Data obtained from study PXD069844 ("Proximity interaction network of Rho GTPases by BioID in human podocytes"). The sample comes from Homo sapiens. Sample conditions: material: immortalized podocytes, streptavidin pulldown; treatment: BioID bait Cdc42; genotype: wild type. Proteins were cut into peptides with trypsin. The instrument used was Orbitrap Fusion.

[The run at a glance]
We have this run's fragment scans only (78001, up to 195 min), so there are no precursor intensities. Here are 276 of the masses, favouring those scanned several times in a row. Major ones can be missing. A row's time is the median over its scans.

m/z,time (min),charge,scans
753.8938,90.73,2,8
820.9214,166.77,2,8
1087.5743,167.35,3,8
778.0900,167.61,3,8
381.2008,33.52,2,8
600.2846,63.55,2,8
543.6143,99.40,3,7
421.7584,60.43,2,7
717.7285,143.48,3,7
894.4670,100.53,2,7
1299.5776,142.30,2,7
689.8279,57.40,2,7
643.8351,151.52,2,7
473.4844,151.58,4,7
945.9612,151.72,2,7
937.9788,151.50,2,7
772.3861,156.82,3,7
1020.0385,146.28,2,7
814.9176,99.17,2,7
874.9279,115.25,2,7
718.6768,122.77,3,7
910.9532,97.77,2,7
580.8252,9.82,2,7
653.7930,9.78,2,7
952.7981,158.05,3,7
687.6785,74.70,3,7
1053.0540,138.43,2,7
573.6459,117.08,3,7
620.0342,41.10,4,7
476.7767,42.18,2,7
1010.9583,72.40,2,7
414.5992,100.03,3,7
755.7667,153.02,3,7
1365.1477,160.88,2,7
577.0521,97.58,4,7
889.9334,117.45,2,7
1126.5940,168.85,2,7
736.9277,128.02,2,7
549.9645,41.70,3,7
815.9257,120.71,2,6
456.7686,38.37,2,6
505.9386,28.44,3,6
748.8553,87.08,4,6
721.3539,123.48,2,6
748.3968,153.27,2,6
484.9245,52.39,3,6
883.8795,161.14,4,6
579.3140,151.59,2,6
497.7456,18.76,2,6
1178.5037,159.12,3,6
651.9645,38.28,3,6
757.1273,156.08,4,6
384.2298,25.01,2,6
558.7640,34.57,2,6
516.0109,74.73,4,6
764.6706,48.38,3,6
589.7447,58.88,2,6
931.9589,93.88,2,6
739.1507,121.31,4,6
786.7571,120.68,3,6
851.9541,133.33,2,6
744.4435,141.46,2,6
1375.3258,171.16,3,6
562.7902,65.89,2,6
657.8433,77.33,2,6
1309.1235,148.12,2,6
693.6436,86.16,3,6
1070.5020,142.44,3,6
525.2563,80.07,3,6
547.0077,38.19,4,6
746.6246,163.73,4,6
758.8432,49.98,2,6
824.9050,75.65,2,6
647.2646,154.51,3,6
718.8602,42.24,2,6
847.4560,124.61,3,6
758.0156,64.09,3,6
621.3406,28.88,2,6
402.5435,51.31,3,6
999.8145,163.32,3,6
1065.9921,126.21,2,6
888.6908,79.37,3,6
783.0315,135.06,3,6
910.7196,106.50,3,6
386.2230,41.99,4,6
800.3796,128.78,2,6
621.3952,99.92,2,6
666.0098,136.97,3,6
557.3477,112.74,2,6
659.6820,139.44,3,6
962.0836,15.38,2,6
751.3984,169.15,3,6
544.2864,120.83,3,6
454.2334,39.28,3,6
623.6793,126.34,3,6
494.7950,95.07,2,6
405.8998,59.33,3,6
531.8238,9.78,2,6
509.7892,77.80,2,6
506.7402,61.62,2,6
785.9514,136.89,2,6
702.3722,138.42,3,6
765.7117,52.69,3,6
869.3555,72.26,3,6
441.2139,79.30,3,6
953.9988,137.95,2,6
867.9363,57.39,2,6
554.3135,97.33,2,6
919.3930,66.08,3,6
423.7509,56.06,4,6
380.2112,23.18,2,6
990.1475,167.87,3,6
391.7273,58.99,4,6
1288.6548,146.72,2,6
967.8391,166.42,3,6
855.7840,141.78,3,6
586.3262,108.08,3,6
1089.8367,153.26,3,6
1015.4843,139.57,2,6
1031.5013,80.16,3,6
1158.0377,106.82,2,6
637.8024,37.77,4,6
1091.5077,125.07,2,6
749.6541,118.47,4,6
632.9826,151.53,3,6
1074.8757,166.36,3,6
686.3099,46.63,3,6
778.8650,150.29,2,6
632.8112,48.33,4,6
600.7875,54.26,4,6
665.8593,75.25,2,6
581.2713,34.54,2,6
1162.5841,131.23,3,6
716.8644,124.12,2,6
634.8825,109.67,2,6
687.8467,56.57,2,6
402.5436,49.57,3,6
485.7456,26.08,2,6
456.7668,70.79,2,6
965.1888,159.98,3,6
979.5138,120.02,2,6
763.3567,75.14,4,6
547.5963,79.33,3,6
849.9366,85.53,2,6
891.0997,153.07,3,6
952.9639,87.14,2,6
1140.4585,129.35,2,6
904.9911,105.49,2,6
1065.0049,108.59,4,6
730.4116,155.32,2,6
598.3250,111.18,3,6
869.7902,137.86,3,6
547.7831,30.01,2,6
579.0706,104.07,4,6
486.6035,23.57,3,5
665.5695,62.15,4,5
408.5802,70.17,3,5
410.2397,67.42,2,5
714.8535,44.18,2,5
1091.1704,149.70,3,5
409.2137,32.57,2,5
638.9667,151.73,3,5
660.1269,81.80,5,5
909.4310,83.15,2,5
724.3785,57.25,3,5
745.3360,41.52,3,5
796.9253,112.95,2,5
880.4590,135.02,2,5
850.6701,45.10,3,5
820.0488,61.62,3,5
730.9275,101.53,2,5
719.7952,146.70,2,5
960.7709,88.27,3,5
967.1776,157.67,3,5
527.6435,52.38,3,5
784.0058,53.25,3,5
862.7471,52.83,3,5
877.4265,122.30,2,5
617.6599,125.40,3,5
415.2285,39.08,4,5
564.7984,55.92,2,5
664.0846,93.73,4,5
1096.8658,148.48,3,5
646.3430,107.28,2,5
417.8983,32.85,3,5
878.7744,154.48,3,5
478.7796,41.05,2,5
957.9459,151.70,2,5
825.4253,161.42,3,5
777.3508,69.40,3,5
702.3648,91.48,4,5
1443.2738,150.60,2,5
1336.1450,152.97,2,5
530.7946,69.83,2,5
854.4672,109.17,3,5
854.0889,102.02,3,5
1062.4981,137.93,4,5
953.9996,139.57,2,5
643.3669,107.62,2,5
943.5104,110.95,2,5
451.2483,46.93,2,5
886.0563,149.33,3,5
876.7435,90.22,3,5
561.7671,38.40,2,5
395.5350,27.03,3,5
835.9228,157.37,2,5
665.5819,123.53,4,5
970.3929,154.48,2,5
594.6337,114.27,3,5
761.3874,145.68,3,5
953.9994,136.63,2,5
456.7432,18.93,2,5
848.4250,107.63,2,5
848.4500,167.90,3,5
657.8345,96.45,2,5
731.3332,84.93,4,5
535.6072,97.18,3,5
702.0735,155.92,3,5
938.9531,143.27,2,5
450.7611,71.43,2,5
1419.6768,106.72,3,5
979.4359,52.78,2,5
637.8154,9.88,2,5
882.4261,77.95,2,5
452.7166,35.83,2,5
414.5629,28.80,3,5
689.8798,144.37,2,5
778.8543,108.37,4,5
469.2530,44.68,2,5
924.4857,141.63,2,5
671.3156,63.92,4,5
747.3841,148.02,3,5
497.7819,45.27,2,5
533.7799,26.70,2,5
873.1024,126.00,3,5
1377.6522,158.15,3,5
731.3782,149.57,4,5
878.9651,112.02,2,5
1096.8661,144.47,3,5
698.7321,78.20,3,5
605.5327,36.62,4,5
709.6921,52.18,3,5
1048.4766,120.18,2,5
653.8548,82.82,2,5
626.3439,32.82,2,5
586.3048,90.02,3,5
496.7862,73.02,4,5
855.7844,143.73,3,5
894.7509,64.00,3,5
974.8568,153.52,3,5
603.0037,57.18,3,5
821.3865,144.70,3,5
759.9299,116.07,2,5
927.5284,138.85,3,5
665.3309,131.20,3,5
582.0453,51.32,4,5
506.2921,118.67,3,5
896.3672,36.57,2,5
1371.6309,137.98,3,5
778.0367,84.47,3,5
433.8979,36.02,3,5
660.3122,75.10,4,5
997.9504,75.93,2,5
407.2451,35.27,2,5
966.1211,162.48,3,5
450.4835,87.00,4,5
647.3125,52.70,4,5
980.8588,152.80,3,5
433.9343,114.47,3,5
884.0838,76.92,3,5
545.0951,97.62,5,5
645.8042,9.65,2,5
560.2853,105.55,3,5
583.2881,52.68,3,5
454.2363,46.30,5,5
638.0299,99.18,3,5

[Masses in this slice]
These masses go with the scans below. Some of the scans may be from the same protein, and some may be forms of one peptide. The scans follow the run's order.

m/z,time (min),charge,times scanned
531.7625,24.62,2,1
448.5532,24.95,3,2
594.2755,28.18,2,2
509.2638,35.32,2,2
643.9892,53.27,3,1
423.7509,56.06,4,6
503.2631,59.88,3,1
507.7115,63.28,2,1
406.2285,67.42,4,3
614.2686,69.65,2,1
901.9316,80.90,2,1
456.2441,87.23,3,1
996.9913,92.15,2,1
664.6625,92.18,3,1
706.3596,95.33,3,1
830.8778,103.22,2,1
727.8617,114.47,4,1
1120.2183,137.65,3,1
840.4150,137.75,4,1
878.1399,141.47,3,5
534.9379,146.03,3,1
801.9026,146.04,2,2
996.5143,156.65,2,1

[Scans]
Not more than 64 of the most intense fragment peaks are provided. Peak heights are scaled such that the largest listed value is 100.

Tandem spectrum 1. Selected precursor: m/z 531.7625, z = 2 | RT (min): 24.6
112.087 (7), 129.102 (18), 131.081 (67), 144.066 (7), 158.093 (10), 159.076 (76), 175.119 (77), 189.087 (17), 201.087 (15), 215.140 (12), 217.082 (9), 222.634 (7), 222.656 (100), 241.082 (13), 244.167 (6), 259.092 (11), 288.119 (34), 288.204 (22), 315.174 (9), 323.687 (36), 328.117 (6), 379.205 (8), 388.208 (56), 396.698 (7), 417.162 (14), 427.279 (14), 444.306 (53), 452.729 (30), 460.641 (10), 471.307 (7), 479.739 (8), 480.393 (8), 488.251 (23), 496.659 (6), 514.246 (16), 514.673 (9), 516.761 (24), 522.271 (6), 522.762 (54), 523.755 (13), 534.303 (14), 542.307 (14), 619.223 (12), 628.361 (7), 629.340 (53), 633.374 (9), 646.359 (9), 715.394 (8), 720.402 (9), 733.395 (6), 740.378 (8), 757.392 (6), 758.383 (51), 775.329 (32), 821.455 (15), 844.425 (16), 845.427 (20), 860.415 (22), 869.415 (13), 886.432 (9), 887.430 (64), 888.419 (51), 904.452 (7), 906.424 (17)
Leading candidate: SAEESDRLR
Confidence: 0.99
Alternatives: none close
Source protein: Afadin (AFDN, P55196)
Peaks accounted for:
| m/z | ion |
|---|---|
| 112.087 | Imm-R-NH3 |
| 131.081 | a(2) |
| 158.093 | y(1)-NH3 |
| 159.076 | b(2) |
| 175.119 | y(1) |
| 189.087 | int(ES-CO) |
| 201.087 | int(AE) |
| 217.082 | int(ES) |
| 241.082 | int(EE-H2O) |
| 259.092 | int(EE) |
| 288.119 | b(3) |
| 288.204 | y(2) |
| 315.174 | y(5)-NH3^2 |
| 323.687 | y(5)^2 |
| 379.205 | y(6)-H2O^2 |
| 388.208 | y(6)^2 |
| 417.162 | b(4) |
| 427.279 | y(3)-NH3 |
| 444.306 | y(3) |
| 452.729 | y(7)^2 |
| 479.739 | y(8)-NH3^2 |
| 488.251 | y(8)^2 |
| 522.762 | precursor-H2O^2 |
| 542.307 | y(4)-NH3 |
| 619.223 | b(6) |
| 628.361 | y(5)-H2O |
| 629.340 | y(5)-NH3 |
| 646.359 | y(5) |
| 757.392 | y(6)-H2O |
| 758.383 | y(6)-NH3 |
| 775.329 | b(7) |
| 860.415 | a(8) |
| 886.432 | y(7)-H2O |
| 887.430 | y(7)-NH3 |
| 888.419 | b(8) |
| 904.452 | y(7) |

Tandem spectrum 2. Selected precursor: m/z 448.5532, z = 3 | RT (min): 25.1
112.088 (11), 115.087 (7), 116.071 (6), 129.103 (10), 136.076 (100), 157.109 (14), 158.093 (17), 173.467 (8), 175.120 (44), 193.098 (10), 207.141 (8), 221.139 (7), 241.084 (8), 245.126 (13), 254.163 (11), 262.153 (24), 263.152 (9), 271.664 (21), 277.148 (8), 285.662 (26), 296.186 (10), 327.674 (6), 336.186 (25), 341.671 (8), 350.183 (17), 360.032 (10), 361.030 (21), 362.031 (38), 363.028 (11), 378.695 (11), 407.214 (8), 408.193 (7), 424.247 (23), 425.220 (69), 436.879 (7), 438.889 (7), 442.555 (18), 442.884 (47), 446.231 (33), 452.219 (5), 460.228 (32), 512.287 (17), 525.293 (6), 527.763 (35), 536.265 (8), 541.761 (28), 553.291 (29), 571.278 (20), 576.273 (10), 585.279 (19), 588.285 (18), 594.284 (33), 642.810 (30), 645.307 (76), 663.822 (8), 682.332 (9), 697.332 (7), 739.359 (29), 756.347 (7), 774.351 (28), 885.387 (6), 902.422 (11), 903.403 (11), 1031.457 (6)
Leading candidate: RRQEEGYYSR
Confidence: 0.99
Alternatives: none close
Source protein: Afadin (AFDN, P55196)
Peaks accounted for:
| m/z | ion |
|---|---|
| 112.088 | Imm-R-NH3 |
| 136.076 | Imm-Y |
| 157.109 | b(2)^2 |
| 158.093 | y(1)-NH3 |
| 175.120 | y(1) |
| 221.139 | b(3)^2 |
| 245.126 | y(2)-NH3 |
| 262.153 | y(2) |
| 277.148 | b(4)-NH3^2 |
| 285.662 | b(4)^2 |
| 296.186 | b(2)-NH3 |
| 341.671 | b(5)-NH3^2 |
| 350.183 | b(5)^2 |
| 378.695 | b(6)^2 |
| 407.214 | y(3)-H2O |
| 408.193 | y(3)-NH3 |
| 424.247 | b(3)-NH3 |
| 425.220 | y(3) |
| 442.555 | precursor-H2O^3 |
| 442.884 | precursor-NH3^3 |
| 460.228 | b(7)^2 |
| 541.761 | b(8)^2 |
| 553.291 | b(4)-NH3 |
| 576.273 | b(9)-H2O^2 |
| 585.279 | b(9)^2 |
| 588.285 | y(4) |
| 594.284 | y(9)^2 |
| 645.307 | y(5) |
| 682.332 | b(5)-NH3 |
| 739.359 | b(6)-NH3 |
| 756.347 | y(6)-H2O |
| 774.351 | y(6) |
| 885.387 | y(7)-H2O |
| 902.422 | b(7)-NH3 |
| 903.403 | y(7) |
| 1031.457 | y(8) |

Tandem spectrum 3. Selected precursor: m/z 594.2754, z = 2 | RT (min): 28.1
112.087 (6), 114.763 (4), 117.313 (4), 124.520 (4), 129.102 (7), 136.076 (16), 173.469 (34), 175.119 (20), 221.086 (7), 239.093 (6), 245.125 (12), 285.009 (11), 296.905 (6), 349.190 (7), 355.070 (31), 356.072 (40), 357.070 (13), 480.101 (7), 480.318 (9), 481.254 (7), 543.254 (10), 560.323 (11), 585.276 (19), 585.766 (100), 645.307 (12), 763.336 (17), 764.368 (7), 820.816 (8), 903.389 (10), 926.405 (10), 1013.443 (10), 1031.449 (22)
Against scan 2, this peptide measures about 156.10 Da lighter. Shared peaks include scan 2's y(1), y(5), y(7) and y(8).
Leading candidate: RQEEGYYSR
Confidence: 0.99
Alternatives: none close
Source protein: Afadin (AFDN, P55196)
Peaks accounted for:
| m/z | ion |
|---|---|
| 112.087 | Imm-R-NH3 |
| 136.076 | Imm-Y |
| 175.119 | y(1) |
| 245.125 | y(2)-NH3 |
| 543.254 | b(4) |
| 585.276 | precursor-H2O^2 |
| 585.766 | precursor-NH3^2 |
| 645.307 | y(5) |
| 763.336 | b(6) |
| 903.389 | y(7) |
| 926.405 | b(7) |
| 1013.443 | b(8) |
| 1031.449 | y(8) |

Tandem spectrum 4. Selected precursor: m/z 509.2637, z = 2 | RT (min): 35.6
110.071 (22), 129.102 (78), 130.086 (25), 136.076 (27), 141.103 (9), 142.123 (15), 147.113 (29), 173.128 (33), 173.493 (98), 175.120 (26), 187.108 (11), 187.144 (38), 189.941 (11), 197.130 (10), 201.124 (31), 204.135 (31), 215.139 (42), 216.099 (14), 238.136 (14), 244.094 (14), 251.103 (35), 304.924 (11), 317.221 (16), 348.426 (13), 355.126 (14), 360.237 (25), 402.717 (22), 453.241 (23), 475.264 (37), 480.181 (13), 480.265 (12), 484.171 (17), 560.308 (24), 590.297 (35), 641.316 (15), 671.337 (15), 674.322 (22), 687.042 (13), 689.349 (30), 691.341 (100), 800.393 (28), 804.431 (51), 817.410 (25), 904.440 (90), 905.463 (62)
Leading candidate: ISQENEIGK
Confidence: 0.99
Alternatives: none close
Source protein: Nibrin (NBN, O60934)
Peaks accounted for:
| m/z | ion |
|---|---|
| 129.102 | y(1)-H2O |
| 130.086 | y(1)-NH3 |
| 147.113 | y(1) |
| 173.128 | a(2) |
| 187.108 | y(2)-NH3 |
| 201.124 | b(2) |
| 204.135 | y(2) |
| 317.221 | y(3) |
| 560.308 | y(5) |
| 671.337 | y(6)-H2O |
| 689.349 | y(6) |
| 817.410 | y(7) |
| 904.440 | y(8) |

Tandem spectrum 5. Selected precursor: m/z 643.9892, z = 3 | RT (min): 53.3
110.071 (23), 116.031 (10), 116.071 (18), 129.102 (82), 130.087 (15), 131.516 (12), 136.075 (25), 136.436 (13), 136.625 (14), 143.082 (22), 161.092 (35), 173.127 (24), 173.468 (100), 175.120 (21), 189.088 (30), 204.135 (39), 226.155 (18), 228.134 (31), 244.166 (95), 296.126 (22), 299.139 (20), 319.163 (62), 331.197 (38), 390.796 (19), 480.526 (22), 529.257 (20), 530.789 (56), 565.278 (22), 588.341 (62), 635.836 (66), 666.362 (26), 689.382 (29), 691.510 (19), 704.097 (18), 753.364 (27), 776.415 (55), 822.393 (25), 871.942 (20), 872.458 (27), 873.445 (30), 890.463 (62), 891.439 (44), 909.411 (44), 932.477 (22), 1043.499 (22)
Leading candidate: STPSHGSVSSLNSTGSLSPK
Confidence: 0.90
Alternatives: none close
Source protein: Epidermal growth factor receptor substrate 15-like 1 (EPS15L1, Q9UBC2)
Peaks accounted for:
| m/z | ion |
|---|---|
| 110.071 | Imm-H |
| 129.102 | y(1)-H2O |
| 130.087 | y(1)-NH3 |
| 161.092 | a(2) |
| 189.088 | b(2) |
| 226.155 | y(2)-H2O |
| 244.166 | y(2) |
| 331.197 | y(3) |
| 565.278 | int(PSHGSV) |
| 588.341 | y(6) |
| 689.382 | y(7) |
| 753.364 | b(8) |
| 776.415 | y(8) |
| 872.458 | y(9)-H2O |
| 873.445 | y(9)-NH3 |
| 890.463 | y(9) |
| 909.411 | b(10)-H2O |

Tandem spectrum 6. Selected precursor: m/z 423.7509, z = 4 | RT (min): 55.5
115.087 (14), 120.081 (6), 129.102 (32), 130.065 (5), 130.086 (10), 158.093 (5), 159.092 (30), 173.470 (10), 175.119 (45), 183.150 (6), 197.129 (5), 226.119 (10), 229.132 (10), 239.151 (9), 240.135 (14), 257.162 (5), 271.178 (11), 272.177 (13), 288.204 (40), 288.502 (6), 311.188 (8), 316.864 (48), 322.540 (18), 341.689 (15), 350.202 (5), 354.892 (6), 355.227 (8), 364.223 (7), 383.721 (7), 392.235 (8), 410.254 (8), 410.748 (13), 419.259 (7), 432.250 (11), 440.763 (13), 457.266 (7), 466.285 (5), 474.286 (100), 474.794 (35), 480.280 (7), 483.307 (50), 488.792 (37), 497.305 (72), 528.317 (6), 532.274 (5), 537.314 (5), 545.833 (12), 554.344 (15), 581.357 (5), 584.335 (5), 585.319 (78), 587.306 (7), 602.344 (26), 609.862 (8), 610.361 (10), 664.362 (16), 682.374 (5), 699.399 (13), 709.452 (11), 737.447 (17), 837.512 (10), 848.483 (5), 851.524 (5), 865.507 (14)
Leading candidate: KQKQNRPIPQWIR
Confidence: 0.99
Alternatives: none close
Source protein: Putative ribosomal protein eL39-like 5 (RPL39P5, Q59GN2) (or a close relative)
Peaks accounted for:
| m/z | ion |
|---|---|
| 120.081 | b(2)-H2O^2 |
| 158.093 | y(1)-NH3 |
| 159.092 | Imm-W |
| 175.119 | y(1) |
| 226.119 | int(PQ) |
| 229.132 | y(3)-NH3^2 |
| 239.151 | b(2)-H2O |
| 240.135 | b(2)-NH3 |
| 257.162 | b(2) |
| 271.178 | y(2)-NH3 |
| 288.204 | y(2) |
| 341.689 | y(5)-NH3^2 |
| 350.202 | y(5)^2 |
| 364.223 | b(9)^3 |
| 383.721 | b(6)-NH3^2 |
| 392.235 | b(6)^2 |
| 432.250 | b(7)-NH3^2 |
| 440.763 | b(7)^2 |
| 474.286 | y(3) |
| 488.792 | b(8)-NH3^2 |
| 497.305 | b(8)^2 |
| 537.314 | b(9)-NH3^2 |
| 545.833 | b(9)^2 |
| 584.335 | y(4)-H2O |
| 585.319 | y(4)-NH3 |
| 602.344 | y(4) |
| 609.862 | b(10)^2 |
| 610.361 | b(10)^2 M+1 |
| 682.374 | y(5)-NH3 |
| 699.399 | y(5) |

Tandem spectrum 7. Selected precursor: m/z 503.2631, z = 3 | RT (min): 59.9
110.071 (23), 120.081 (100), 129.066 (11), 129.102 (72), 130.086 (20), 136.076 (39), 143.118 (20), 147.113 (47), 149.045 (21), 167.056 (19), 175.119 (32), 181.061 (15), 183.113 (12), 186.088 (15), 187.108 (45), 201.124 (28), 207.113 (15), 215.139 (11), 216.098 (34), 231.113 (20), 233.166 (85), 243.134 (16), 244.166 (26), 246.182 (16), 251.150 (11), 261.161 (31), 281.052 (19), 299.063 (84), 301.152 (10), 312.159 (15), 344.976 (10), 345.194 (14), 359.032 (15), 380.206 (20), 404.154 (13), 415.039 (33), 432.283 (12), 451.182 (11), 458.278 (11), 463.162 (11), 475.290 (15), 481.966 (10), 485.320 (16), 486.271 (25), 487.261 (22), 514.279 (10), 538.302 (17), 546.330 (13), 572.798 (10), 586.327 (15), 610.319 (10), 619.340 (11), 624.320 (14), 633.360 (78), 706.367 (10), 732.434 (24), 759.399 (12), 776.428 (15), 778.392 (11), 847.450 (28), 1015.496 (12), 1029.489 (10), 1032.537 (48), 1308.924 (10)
Leading candidate: LFSQGQDVSNK(cm)VK
Confidence: 0.75
Alternatives: none close
Source protein: Afadin (AFDN, P55196), if the peptide is right
Peaks accounted for:
| m/z | ion |
|---|---|
| 120.081 | Imm-F |
| 129.102 | y(1)-H2O |
| 130.086 | y(1)-NH3 |
| 147.113 | y(1) |
| 233.166 | a(2) |
| 246.182 | y(2) |
| 261.161 | b(2) |
| 301.152 | int(VSN) |
| 432.283 | y(3) |
| 546.330 | y(4) |
| 624.320 | y(11)^2 |
| 633.360 | y(5) |
| 732.434 | y(6) |
| 847.450 | y(7) |
| 1015.496 | y(9)-NH3 |
| 1032.537 | y(9) |

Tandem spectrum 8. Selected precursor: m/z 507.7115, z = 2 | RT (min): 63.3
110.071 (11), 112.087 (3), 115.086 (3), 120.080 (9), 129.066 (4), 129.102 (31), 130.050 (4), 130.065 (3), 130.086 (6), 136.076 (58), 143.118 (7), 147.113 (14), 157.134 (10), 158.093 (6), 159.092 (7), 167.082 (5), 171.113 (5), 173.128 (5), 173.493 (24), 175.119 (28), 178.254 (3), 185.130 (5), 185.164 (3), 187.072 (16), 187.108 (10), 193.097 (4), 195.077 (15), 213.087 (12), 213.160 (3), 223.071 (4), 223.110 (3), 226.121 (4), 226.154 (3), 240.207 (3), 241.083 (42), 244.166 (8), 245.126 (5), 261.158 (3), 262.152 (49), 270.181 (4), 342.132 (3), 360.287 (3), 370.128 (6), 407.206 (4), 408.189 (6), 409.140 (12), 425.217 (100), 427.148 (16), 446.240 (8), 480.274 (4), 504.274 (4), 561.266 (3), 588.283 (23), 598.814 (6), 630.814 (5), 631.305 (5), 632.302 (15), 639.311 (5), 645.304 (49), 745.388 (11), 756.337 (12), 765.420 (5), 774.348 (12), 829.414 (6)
Against scan 3, this peptide measures about 173.13 Da lighter. The peaks in common include scan 3's y(1) and y(5). Moved by the same mass: scan 3's b(4) to 370.128 (b(3) here).
Leading candidate: (pyro)-QEEGYYSR
Confidence: 0.99
Alternatives: none close
Source protein: Afadin (AFDN, P55196)
Peaks accounted for:
| m/z | ion |
|---|---|
| 112.087 | Imm-R-NH3 |
| 136.076 | Imm-Y |
| 158.093 | y(1)-NH3 |
| 175.119 | y(1) |
| 187.072 | int(EG) |
| 213.087 | a(2) |
| 223.071 | b(2)-H2O |
| 241.083 | b(2) |
| 245.126 | y(2)-NH3 |
| 262.152 | y(2) |
| 342.132 | a(3) |
| 370.128 | b(3) |
| 407.206 | y(3)-H2O |
| 408.189 | y(3)-NH3 |
| 409.140 | b(4)-H2O |
| 425.217 | y(3) |
| 427.148 | b(4) |
| 588.283 | y(4) |
| 645.304 | y(5) |
| 756.337 | y(6)-H2O |
| 774.348 | y(6) |

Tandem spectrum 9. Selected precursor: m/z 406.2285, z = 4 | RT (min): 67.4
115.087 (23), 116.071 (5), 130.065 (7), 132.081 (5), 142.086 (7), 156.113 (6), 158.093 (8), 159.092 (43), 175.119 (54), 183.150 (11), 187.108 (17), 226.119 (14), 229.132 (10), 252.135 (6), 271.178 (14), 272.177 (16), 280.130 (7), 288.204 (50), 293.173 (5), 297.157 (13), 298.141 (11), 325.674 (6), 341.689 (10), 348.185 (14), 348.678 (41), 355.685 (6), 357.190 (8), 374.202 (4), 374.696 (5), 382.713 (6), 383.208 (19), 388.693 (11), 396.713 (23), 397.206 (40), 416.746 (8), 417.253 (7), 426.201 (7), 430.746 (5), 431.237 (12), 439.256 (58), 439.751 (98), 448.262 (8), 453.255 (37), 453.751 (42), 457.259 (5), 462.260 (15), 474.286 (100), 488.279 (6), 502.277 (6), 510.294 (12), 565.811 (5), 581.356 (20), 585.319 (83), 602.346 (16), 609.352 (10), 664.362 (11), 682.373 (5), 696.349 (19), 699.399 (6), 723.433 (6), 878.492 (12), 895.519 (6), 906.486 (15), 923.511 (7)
Relative to scan 6, this peptide measures about 70.09 Da lighter. The peaks in common include scan 6's y(1), y(2), y(3), y(4) and y(5). Shifted by that mass, divided by the ion's charge: scan 6's b(6)^2 to 357.190 (b(5)^2 here), b(8)^2 to 462.260 (b(7)^2 here).
Leading candidate: QK(cm)QNRPIPQWIR
Confidence: 0.75
Alternatives: none close
Source protein: Putative ribosomal protein eL39-like 5 (RPL39P5, Q59GN2) (or a close relative), if the peptide is right
Peaks accounted for:
| m/z | ion |
|---|---|
| 158.093 | y(1)-NH3 |
| 159.092 | Imm-W |
| 175.119 | y(1) |
| 226.119 | int(PQ) |
| 229.132 | y(3)-NH3^2 |
| 271.178 | y(2)-NH3 |
| 288.204 | y(2) |
| 297.157 | b(2)-H2O |
| 298.141 | b(2)-NH3 |
| 341.689 | y(5)-NH3^2 |
| 348.185 | b(5)-H2O^2 |
| 348.678 | b(5)-NH3^2 |
| 357.190 | b(5)^2 |
| 396.713 | b(6)-H2O^2 |
| 397.206 | b(6)-NH3^2 |
| 426.201 | b(3)-NH3 |
| 453.255 | b(7)-H2O^2 |
| 457.259 | y(3)-NH3 |
| 462.260 | b(7)^2 |
| 474.286 | y(3) |
| 502.277 | b(8)-NH3^2 |
| 565.811 | b(9)-H2O^2 |
| 585.319 | y(4)-NH3 |
| 602.346 | y(4) |
| 682.373 | y(5)-NH3 |
| 696.349 | b(5)-NH3 |
| 699.399 | y(5) |
| 895.519 | a(7) |
| 906.486 | b(7)-NH3 |
| 923.511 | b(7) |

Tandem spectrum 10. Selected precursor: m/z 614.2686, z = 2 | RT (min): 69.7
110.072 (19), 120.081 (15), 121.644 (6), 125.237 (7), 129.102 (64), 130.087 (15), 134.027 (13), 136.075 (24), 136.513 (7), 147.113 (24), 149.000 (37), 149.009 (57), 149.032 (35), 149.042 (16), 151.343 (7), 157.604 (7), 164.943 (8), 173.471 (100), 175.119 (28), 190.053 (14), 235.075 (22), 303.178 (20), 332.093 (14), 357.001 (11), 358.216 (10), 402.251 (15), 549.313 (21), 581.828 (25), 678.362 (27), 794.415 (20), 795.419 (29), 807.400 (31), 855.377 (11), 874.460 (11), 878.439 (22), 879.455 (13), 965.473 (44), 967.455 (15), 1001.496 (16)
Leading candidate: C(cm)TSAEEFVQR
Confidence: 0.99
Alternatives: none close
Source protein: Pre-mRNA-splicing factor ATP-dependent RNA helicase DHX16 (DHX16, O60231)
Peaks accounted for:
| m/z | ion |
|---|---|
| 120.081 | Imm-F |
| 134.027 | a(1) |
| 175.119 | y(1) |
| 235.075 | a(2) |
| 303.178 | y(2) |
| 332.093 | b(3)-H2O |
| 402.251 | y(3) |
| 549.313 | y(4) |
| 678.362 | y(5) |
| 807.400 | y(6) |
| 878.439 | y(7) |
| 965.473 | y(8) |

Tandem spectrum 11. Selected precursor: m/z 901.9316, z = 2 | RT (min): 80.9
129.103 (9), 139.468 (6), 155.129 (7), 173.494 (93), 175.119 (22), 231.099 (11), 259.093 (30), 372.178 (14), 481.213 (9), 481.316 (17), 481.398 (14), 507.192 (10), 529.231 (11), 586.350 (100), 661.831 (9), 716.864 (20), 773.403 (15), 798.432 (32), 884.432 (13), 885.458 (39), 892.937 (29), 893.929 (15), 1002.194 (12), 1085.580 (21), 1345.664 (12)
Leading candidate: EELSSGDSLSPDPWKR
Confidence: 0.90
Alternatives: none close
Source protein: Afadin (AFDN, P55196)
Peaks accounted for:
| m/z | ion |
|---|---|
| 175.119 | y(1) |
| 231.099 | a(2) |
| 259.093 | b(2) |
| 372.178 | b(3) |
| 586.350 | y(4) |
| 798.432 | y(6) |
| 885.458 | y(7) |
| 892.937 | precursor-H2O^2 |
| 1085.580 | y(9) |

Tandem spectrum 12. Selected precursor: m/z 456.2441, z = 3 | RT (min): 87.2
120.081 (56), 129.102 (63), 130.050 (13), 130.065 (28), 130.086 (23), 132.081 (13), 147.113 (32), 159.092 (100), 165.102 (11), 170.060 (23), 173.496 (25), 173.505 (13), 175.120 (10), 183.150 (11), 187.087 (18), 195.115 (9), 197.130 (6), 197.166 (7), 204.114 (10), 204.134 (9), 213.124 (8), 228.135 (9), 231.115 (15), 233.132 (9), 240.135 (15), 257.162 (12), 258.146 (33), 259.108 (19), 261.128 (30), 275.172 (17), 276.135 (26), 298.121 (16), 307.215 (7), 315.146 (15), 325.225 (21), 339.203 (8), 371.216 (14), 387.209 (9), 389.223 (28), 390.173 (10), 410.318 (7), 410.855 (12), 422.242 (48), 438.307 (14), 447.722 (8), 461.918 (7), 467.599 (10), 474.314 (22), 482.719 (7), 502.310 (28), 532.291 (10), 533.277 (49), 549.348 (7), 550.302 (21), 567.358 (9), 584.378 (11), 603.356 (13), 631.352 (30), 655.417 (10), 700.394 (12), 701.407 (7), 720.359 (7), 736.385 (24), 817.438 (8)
Leading candidate: KLM(ox)LEWQFQK
Confidence: 0.99
Alternatives: none close
Source protein: Afadin (AFDN, P55196)
Peaks accounted for:
| m/z | ion |
|---|---|
| 120.081 | Imm-F |
| 129.102 | y(1)-H2O |
| 130.086 | y(1)-NH3 |
| 147.113 | y(1) |
| 159.092 | Imm-W |
| 195.115 | b(3)^2 |
| 233.132 | int(LM(ox)-CO) |
| 257.162 | y(2)-H2O |
| 258.146 | y(2)-NH3 |
| 261.128 | int(LM(ox)) |
| 275.172 | y(2) |
| 276.135 | int(QF) |
| 315.146 | int(WQ) |
| 325.225 | b(3)-CH4SO |
| 371.216 | b(3)-H2O |
| 389.223 | b(3) |
| 390.173 | int(M(ox)LE) |
| 422.242 | y(3) |
| 438.307 | b(4)-CH4SO |
| 474.314 | a(4) |
| 502.310 | b(4) |
| 532.291 | y(4)-H2O |
| 533.277 | y(4)-NH3 |
| 550.302 | y(4) |
| 603.356 | a(5) |
| 631.352 | b(5) |
| 736.385 | y(5) |
| 817.438 | b(6) |

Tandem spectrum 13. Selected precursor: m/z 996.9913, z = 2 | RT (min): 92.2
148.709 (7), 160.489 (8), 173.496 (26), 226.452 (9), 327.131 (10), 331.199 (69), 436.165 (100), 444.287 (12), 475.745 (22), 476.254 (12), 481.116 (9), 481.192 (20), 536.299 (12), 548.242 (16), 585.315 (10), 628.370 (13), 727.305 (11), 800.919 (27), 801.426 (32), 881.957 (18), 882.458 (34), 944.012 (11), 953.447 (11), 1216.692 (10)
Leading candidate: NDPFTSDPFTKNPSLPSK with an M+1 precursor
Confidence: 0.90
Alternatives: none close
Source protein: Epidermal growth factor receptor substrate 15-like 1 (EPS15L1, Q9UBC2)
Peaks accounted for:
| m/z | ion |
|---|---|
| 327.131 | b(3) |
| 331.199 | y(3) |
| 444.287 | y(4) |
| 548.242 | int(PFTSD) |
| 628.370 | y(6) |
| 881.957 | y(16)^2 |
| 882.458 | y(16)^2 M+1 |

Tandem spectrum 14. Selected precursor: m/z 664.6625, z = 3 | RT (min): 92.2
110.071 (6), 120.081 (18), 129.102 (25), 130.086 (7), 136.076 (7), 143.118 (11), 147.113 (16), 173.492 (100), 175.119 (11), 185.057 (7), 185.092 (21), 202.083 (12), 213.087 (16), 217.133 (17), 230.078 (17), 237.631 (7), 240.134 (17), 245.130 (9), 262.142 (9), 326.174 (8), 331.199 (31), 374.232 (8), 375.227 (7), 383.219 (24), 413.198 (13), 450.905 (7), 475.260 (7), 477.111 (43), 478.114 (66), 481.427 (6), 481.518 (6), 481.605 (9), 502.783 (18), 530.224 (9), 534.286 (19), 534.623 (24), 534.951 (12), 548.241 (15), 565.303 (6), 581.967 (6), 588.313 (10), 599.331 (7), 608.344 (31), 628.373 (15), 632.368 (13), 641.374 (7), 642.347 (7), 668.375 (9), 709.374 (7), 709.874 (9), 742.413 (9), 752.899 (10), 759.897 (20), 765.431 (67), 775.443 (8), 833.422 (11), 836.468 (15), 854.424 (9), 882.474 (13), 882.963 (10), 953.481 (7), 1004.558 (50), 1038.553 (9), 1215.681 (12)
Leading candidate: NDPFTSDPFTKNPSLPSK
Confidence: 0.99
Alternatives: none close
Source protein: Epidermal growth factor receptor substrate 15-like 1 (EPS15L1, Q9UBC2)
Peaks accounted for:
| m/z | ion |
|---|---|
| 120.081 | Imm-F |
| 129.102 | y(1)-H2O |
| 130.086 | y(1)-NH3 |
| 147.113 | y(1) |
| 202.083 | a(2) |
| 230.078 | b(2) |
| 331.199 | y(3) |
| 548.241 | int(PFTSD) |
| 588.313 | int(PFTKN) |
| 608.344 | y(11)^2 |
| 628.373 | y(6) |
| 709.374 | y(13)^2 |
| 709.874 | y(13)^2 M+1 |
| 742.413 | y(7) |
| 759.897 | y(14)^2 |
| 1215.681 | y(11) |

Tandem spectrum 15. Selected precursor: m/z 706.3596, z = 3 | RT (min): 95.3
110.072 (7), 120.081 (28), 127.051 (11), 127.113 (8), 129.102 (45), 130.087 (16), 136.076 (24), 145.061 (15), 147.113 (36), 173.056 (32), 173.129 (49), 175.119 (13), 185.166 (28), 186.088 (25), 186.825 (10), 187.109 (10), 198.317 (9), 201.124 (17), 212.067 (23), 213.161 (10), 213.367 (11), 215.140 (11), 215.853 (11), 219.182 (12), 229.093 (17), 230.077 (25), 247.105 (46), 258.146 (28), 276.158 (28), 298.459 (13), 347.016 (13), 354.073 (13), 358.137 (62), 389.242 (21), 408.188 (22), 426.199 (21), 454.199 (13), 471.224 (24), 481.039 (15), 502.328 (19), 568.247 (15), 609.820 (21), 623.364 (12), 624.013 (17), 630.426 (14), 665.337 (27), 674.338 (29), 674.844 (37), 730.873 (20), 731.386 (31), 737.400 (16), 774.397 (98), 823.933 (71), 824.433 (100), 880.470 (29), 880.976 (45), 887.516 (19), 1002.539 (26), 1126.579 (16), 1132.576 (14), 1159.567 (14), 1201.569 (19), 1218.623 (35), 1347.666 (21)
Leading candidate: DGGQLVSIESEDEQKLIEK
Confidence: 0.99
Alternatives: none close
Source protein: Layilin (LAYN, Q6UX15)
Peaks accounted for:
| m/z | ion |
|---|---|
| 129.102 | y(1)-H2O |
| 130.087 | y(1)-NH3 |
| 145.061 | a(2) |
| 147.113 | y(1) |
| 173.056 | b(2) |
| 173.129 | int(SI-CO) |
| 185.166 | int(LV-CO) |
| 186.088 | int(GQ) |
| 187.109 | int(VS) |
| 201.124 | int(SI) |
| 212.067 | b(3)-H2O |
| 213.161 | int(LV) |
| 230.077 | b(3) |
| 258.146 | y(2)-H2O |
| 276.158 | y(2) |
| 358.137 | b(4) |
| 389.242 | y(3) |
| 454.199 | b(5)-NH3 |
| 471.224 | b(5) |
| 502.328 | y(4) |
| 609.820 | y(10)^2 |
| 630.426 | y(5) |
| 665.337 | y(11)-H2O^2 |
| 674.338 | y(11)^2 |
| 674.844 | y(11)^2 M+1 |
| 730.873 | y(12)^2 |
| 774.397 | y(13)^2 |
| 823.933 | y(14)^2 |
| 824.433 | y(14)^2 M+1 |
| 880.470 | y(15)^2 |
| 880.976 | y(15)^2 M+1 |
| 887.516 | y(7) |
| 1002.539 | y(8) |
| 1218.623 | y(10) |
| 1347.666 | y(11) |

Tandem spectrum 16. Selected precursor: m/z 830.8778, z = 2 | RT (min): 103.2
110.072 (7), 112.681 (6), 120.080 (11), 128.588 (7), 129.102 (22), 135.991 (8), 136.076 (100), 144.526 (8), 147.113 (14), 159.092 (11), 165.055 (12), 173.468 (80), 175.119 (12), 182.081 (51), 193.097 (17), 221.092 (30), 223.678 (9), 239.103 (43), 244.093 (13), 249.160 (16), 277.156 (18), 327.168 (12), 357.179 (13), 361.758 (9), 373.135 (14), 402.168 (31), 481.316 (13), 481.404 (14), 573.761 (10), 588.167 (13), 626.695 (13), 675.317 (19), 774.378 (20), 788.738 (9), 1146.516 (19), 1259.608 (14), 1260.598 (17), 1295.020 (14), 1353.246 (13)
Leading candidate: SKESGWVENEIYGY
Confidence: 0.90
Alternatives: none close
Source protein: Layilin (LAYN, Q6UX15)
Peaks accounted for:
| m/z | ion |
|---|---|
| 136.076 | Imm-Y |
| 159.092 | Imm-W |
| 182.081 | y(1) |
| 221.092 | y(2)-H2O |
| 239.103 | y(2) |
| 244.093 | int(EN) |
| 249.160 | int(IY-CO) |
| 277.156 | int(IY) |
| 327.168 | b(3)-H2O |
| 357.179 | int(NEI) |
| 373.135 | int(ENE) |
| 402.168 | y(3) |
| 573.761 | b(10)^2 |
| 675.317 | b(6) |
| 774.378 | b(7) |
| 1146.516 | b(10) |
| 1259.608 | b(11) |

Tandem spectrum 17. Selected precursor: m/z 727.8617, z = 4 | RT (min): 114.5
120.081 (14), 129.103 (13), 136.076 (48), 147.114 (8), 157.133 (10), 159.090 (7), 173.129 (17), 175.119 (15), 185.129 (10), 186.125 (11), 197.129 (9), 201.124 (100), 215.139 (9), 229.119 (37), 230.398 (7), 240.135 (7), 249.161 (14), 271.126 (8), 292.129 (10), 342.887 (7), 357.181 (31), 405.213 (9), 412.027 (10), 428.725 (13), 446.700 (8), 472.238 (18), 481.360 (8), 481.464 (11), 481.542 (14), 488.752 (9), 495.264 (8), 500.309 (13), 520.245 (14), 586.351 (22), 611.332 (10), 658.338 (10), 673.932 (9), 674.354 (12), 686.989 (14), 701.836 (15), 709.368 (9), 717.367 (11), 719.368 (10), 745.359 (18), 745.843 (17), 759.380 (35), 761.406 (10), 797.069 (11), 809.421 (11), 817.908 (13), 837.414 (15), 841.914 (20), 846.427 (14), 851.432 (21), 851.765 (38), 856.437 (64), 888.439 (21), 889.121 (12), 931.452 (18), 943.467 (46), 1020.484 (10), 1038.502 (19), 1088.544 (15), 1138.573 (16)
Leading candidate: none found

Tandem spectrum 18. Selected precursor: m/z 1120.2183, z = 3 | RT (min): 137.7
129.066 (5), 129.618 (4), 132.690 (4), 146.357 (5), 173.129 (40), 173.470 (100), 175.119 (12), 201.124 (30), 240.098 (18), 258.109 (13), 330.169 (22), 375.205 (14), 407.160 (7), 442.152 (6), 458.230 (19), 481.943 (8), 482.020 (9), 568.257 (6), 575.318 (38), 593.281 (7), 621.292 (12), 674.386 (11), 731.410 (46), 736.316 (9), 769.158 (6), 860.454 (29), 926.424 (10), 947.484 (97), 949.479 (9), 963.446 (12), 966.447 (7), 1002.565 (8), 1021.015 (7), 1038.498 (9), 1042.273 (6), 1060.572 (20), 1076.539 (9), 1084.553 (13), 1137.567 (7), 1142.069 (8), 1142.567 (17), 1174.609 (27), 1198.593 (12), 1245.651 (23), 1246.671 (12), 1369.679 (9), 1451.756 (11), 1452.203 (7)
Leading candidate: SLEQYDQVLDGAHGASLTDLANLSEGVSLAER
Confidence: 0.99
Alternatives: none close
Source protein: Epidermal growth factor receptor substrate 15-like 1 (EPS15L1, Q9UBC2)
Peaks accounted for:
| m/z | ion |
|---|---|
| 129.066 | int(GA) |
| 173.129 | a(2) |
| 175.119 | y(1) |
| 201.124 | b(2) |
| 240.098 | int(EQ-H2O) |
| 258.109 | int(EQ) |
| 330.169 | b(3) |
| 375.205 | y(3) |
| 407.160 | int(QYD) |
| 458.230 | b(4) |
| 575.318 | y(5) |
| 621.292 | b(5) |
| 674.386 | y(6) |
| 731.410 | y(7) |
| 736.316 | b(6) |
| 860.454 | y(8) |
| 947.484 | y(9) |
| 963.446 | b(8) |
| 1060.572 | y(10) |
| 1076.539 | b(9) |
| 1084.553 | y(22)^2 |
| 1142.069 | y(23)^2 |
| 1142.567 | y(23)^2 M+1 |
| 1174.609 | y(11) |
| 1198.593 | y(24)^2 |
| 1245.651 | y(12) |
| 1369.679 | y(27)^2 |

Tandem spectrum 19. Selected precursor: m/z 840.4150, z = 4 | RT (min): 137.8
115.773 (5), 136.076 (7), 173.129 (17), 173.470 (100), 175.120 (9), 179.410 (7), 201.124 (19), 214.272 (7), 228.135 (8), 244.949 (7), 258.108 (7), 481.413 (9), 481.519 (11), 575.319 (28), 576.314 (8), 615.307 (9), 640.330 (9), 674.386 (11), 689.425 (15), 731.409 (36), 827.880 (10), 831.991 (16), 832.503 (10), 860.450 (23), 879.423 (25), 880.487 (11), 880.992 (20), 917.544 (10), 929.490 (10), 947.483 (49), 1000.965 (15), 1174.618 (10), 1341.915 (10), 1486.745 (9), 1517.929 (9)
The same neutral mass as scan 18, in a different charge state and at about the same time. Shared peaks include that scan's b(2), y(1), y(5), y(6), y(7), y(8), y(9) and y(11).
Leading candidate: SLEQYDQVLDGAHGASLTDLANLSEGVSLAER
Confidence: 0.90
Alternatives: none close
Source protein: Epidermal growth factor receptor substrate 15-like 1 (EPS15L1, Q9UBC2)
Peaks accounted for:
| m/z | ion |
|---|---|
| 136.076 | Imm-Y |
| 173.129 | a(2) |
| 175.120 | y(1) |
| 201.124 | b(2) |
| 228.135 | int(QV) |
| 258.108 | int(EQ) |
| 575.319 | y(5) |
| 674.386 | y(6) |
| 731.409 | y(7) |
| 827.880 | b(16)-NH3^2 |
| 860.450 | y(8) |
| 947.483 | y(9) |
| 1000.965 | b(19)^2 |
| 1174.618 | y(11) |

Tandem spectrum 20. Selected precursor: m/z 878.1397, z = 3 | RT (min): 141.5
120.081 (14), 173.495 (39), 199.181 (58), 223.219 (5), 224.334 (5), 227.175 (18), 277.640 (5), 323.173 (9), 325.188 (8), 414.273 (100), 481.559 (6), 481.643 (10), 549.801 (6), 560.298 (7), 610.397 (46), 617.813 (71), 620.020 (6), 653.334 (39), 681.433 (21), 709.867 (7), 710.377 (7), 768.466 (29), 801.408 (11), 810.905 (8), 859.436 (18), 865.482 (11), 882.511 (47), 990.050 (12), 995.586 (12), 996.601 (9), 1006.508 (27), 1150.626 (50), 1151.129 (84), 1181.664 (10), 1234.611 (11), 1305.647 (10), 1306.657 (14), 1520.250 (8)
Leading candidate: LIEKFIEN(deam)LLPSDGDFWIGLRR
Confidence: 0.25
Alternatives: none close
Source protein: Layilin (LAYN, Q6UX15), if the peptide is right
Peaks accounted for:
| m/z | ion |
|---|---|
| 120.081 | Imm-F |
| 199.181 | a(2) |
| 227.175 | b(2) |
| 560.298 | y(9)^2 |
| 617.813 | y(10)^2 |
| 709.867 | y(12)^2 |
| 1234.611 | y(10) |

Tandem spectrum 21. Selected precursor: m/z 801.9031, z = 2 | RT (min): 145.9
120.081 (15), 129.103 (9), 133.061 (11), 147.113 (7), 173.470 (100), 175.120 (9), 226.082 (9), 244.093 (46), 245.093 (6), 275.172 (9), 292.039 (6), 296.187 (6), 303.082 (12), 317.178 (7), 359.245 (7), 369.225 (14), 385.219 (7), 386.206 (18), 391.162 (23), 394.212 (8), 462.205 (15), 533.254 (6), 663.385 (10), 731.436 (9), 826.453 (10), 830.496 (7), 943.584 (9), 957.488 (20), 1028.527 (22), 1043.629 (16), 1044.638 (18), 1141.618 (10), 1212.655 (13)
Leading candidate: DQFALAMYFIQQK
Confidence: 0.99
Alternatives: none close
Source protein: Epidermal growth factor receptor substrate 15-like 1 (EPS15L1, Q9UBC2)
Peaks accounted for:
| m/z | ion |
|---|---|
| 120.081 | Imm-F |
| 129.103 | y(1)-H2O |
| 147.113 | y(1) |
| 226.082 | b(2)-H2O |
| 244.093 | b(2) |
| 275.172 | y(2) |
| 385.219 | y(3)-H2O |
| 386.206 | y(3)-NH3 |
| 391.162 | b(3) |
| 462.205 | b(4) |
| 663.385 | y(5) |
| 826.453 | y(6) |
| 957.488 | y(7) |
| 1028.527 | y(8) |
| 1141.618 | y(9) |
| 1212.655 | y(10) |

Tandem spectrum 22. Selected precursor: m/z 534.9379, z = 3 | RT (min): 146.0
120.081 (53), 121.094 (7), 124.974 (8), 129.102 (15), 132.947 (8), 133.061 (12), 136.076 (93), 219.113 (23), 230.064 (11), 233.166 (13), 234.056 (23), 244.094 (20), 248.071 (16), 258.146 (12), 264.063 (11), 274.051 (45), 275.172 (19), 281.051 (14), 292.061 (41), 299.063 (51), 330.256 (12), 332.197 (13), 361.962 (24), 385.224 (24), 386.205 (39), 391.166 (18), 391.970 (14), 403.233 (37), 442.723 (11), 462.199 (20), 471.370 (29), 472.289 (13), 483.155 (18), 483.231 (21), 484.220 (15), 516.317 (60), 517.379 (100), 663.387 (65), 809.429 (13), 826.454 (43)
The same neutral mass as scan 21, in a different charge state and at about the same time. Shared peaks include that scan's b(2), b(3), b(4), y(2), y(5) and y(6).
Leading candidate: DQFALAMYFIQQK
Confidence: 0.99
Alternatives: none close
Source protein: Epidermal growth factor receptor substrate 15-like 1 (EPS15L1, Q9UBC2)
Peaks accounted for:
| m/z | ion |
|---|---|
| 120.081 | Imm-F |
| 129.102 | y(1)-H2O |
| 136.076 | Imm-Y |
| 219.113 | int(FA) |
| 244.094 | b(2) |
| 258.146 | y(2)-NH3 |
| 275.172 | y(2) |
| 332.197 | y(5)^2 |
| 385.224 | y(3)-H2O |
| 386.205 | y(3)-NH3 |
| 391.166 | b(3) |
| 403.233 | y(3) |
| 462.199 | b(4) |
| 516.317 | y(4) |
| 663.387 | y(5) |
| 809.429 | y(6)-NH3 |
| 826.454 | y(6) |

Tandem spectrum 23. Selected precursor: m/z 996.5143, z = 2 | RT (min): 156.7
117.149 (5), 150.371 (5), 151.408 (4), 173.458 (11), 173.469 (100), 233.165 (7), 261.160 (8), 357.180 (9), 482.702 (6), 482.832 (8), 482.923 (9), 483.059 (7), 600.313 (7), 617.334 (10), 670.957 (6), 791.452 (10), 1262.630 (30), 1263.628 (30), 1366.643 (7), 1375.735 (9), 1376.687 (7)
Leading candidate: FIENLLPSDGDFWIGLR
Confidence: 0.90
Alternatives: none close
Source protein: Layilin (LAYN, Q6UX15)
Peaks accounted for:
| m/z | ion |
|---|---|
| 233.165 | a(2) |
| 261.160 | b(2) |
| 357.180 | int(IEN) |
| 600.313 | b(5)-NH3 |
| 617.334 | b(5) |
| 791.452 | y(6) |
| 1262.630 | y(11) |
| 1263.628 | y(11) M+1 |

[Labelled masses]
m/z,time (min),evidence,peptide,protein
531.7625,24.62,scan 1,SAEESDRLR,AFDN
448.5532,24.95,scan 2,RRQEEGYYSR,AFDN
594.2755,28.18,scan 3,RQEEGYYSR,AFDN
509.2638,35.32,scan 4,ISQENEIGK,NBN
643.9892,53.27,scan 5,STPSHGSVSSLNSTGSLSPK,EPS15L1
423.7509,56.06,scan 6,KQKQNRPIPQWIR,RPL39P5 (or a close relative)
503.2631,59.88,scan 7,LFSQGQDVSNK(cm)VK (uncertain),"AFDN, if the peptide is right"
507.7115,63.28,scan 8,(pyro)-QEEGYYSR,AFDN
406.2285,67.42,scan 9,QK(cm)QNRPIPQWIR (uncertain),"RPL39P5 (or a close relative), if the peptide is right"
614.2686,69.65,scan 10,C(cm)TSAEEFVQR,DHX16
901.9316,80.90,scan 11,EELSSGDSLSPDPWKR,AFDN
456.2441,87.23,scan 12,KLM(ox)LEWQFQK,AFDN
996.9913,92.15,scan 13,NDPFTSDPFTKNPSLPSK with an M+1 precursor,EPS15L1
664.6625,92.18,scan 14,NDPFTSDPFTKNPSLPSK,EPS15L1
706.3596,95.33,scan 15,DGGQLVSIESEDEQKLIEK,LAYN
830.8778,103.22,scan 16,SKESGWVENEIYGY,LAYN
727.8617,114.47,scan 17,unassigned,-
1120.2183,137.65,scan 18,SLEQYDQVLDGAHGASLTDLANLSEGVSLAER,EPS15L1
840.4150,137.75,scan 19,SLEQYDQVLDGAHGASLTDLANLSEGVSLAER,EPS15L1
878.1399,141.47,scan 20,LIEKFIEN(deam)LLPSDGDFWIGLRR (only a guess),"LAYN, if the peptide is right"
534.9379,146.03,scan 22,DQFALAMYFIQQK,EPS15L1
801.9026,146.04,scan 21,DQFALAMYFIQQK,EPS15L1
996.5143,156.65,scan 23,FIENLLPSDGDFWIGLR,LAYN

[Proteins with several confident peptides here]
- Scans 1, 2, 3, 8, 11 and 12: 6 peptides of Afadin (AFDN, P55196). These scans cover residues 1503-1518, 1550-1568 and 1650-1659 of its 1824 residues. Scan 7 may belong here too.
- Scans 5, 13, 14, 18, 19, 21 and 22: 4 peptides of Epidermal growth factor receptor substrate 15-like 1 (EPS15L1, Q9UBC2). These scans cover residues 238-257, 331-343, 560-591 and 684-701 of its 864 residues.
- Scans 15, 16 and 23: 3 peptides of Layilin (LAYN, Q6UX15). These scans cover residues 74-109 and 369-382 of its 382 residues. Scan 20 may belong here too.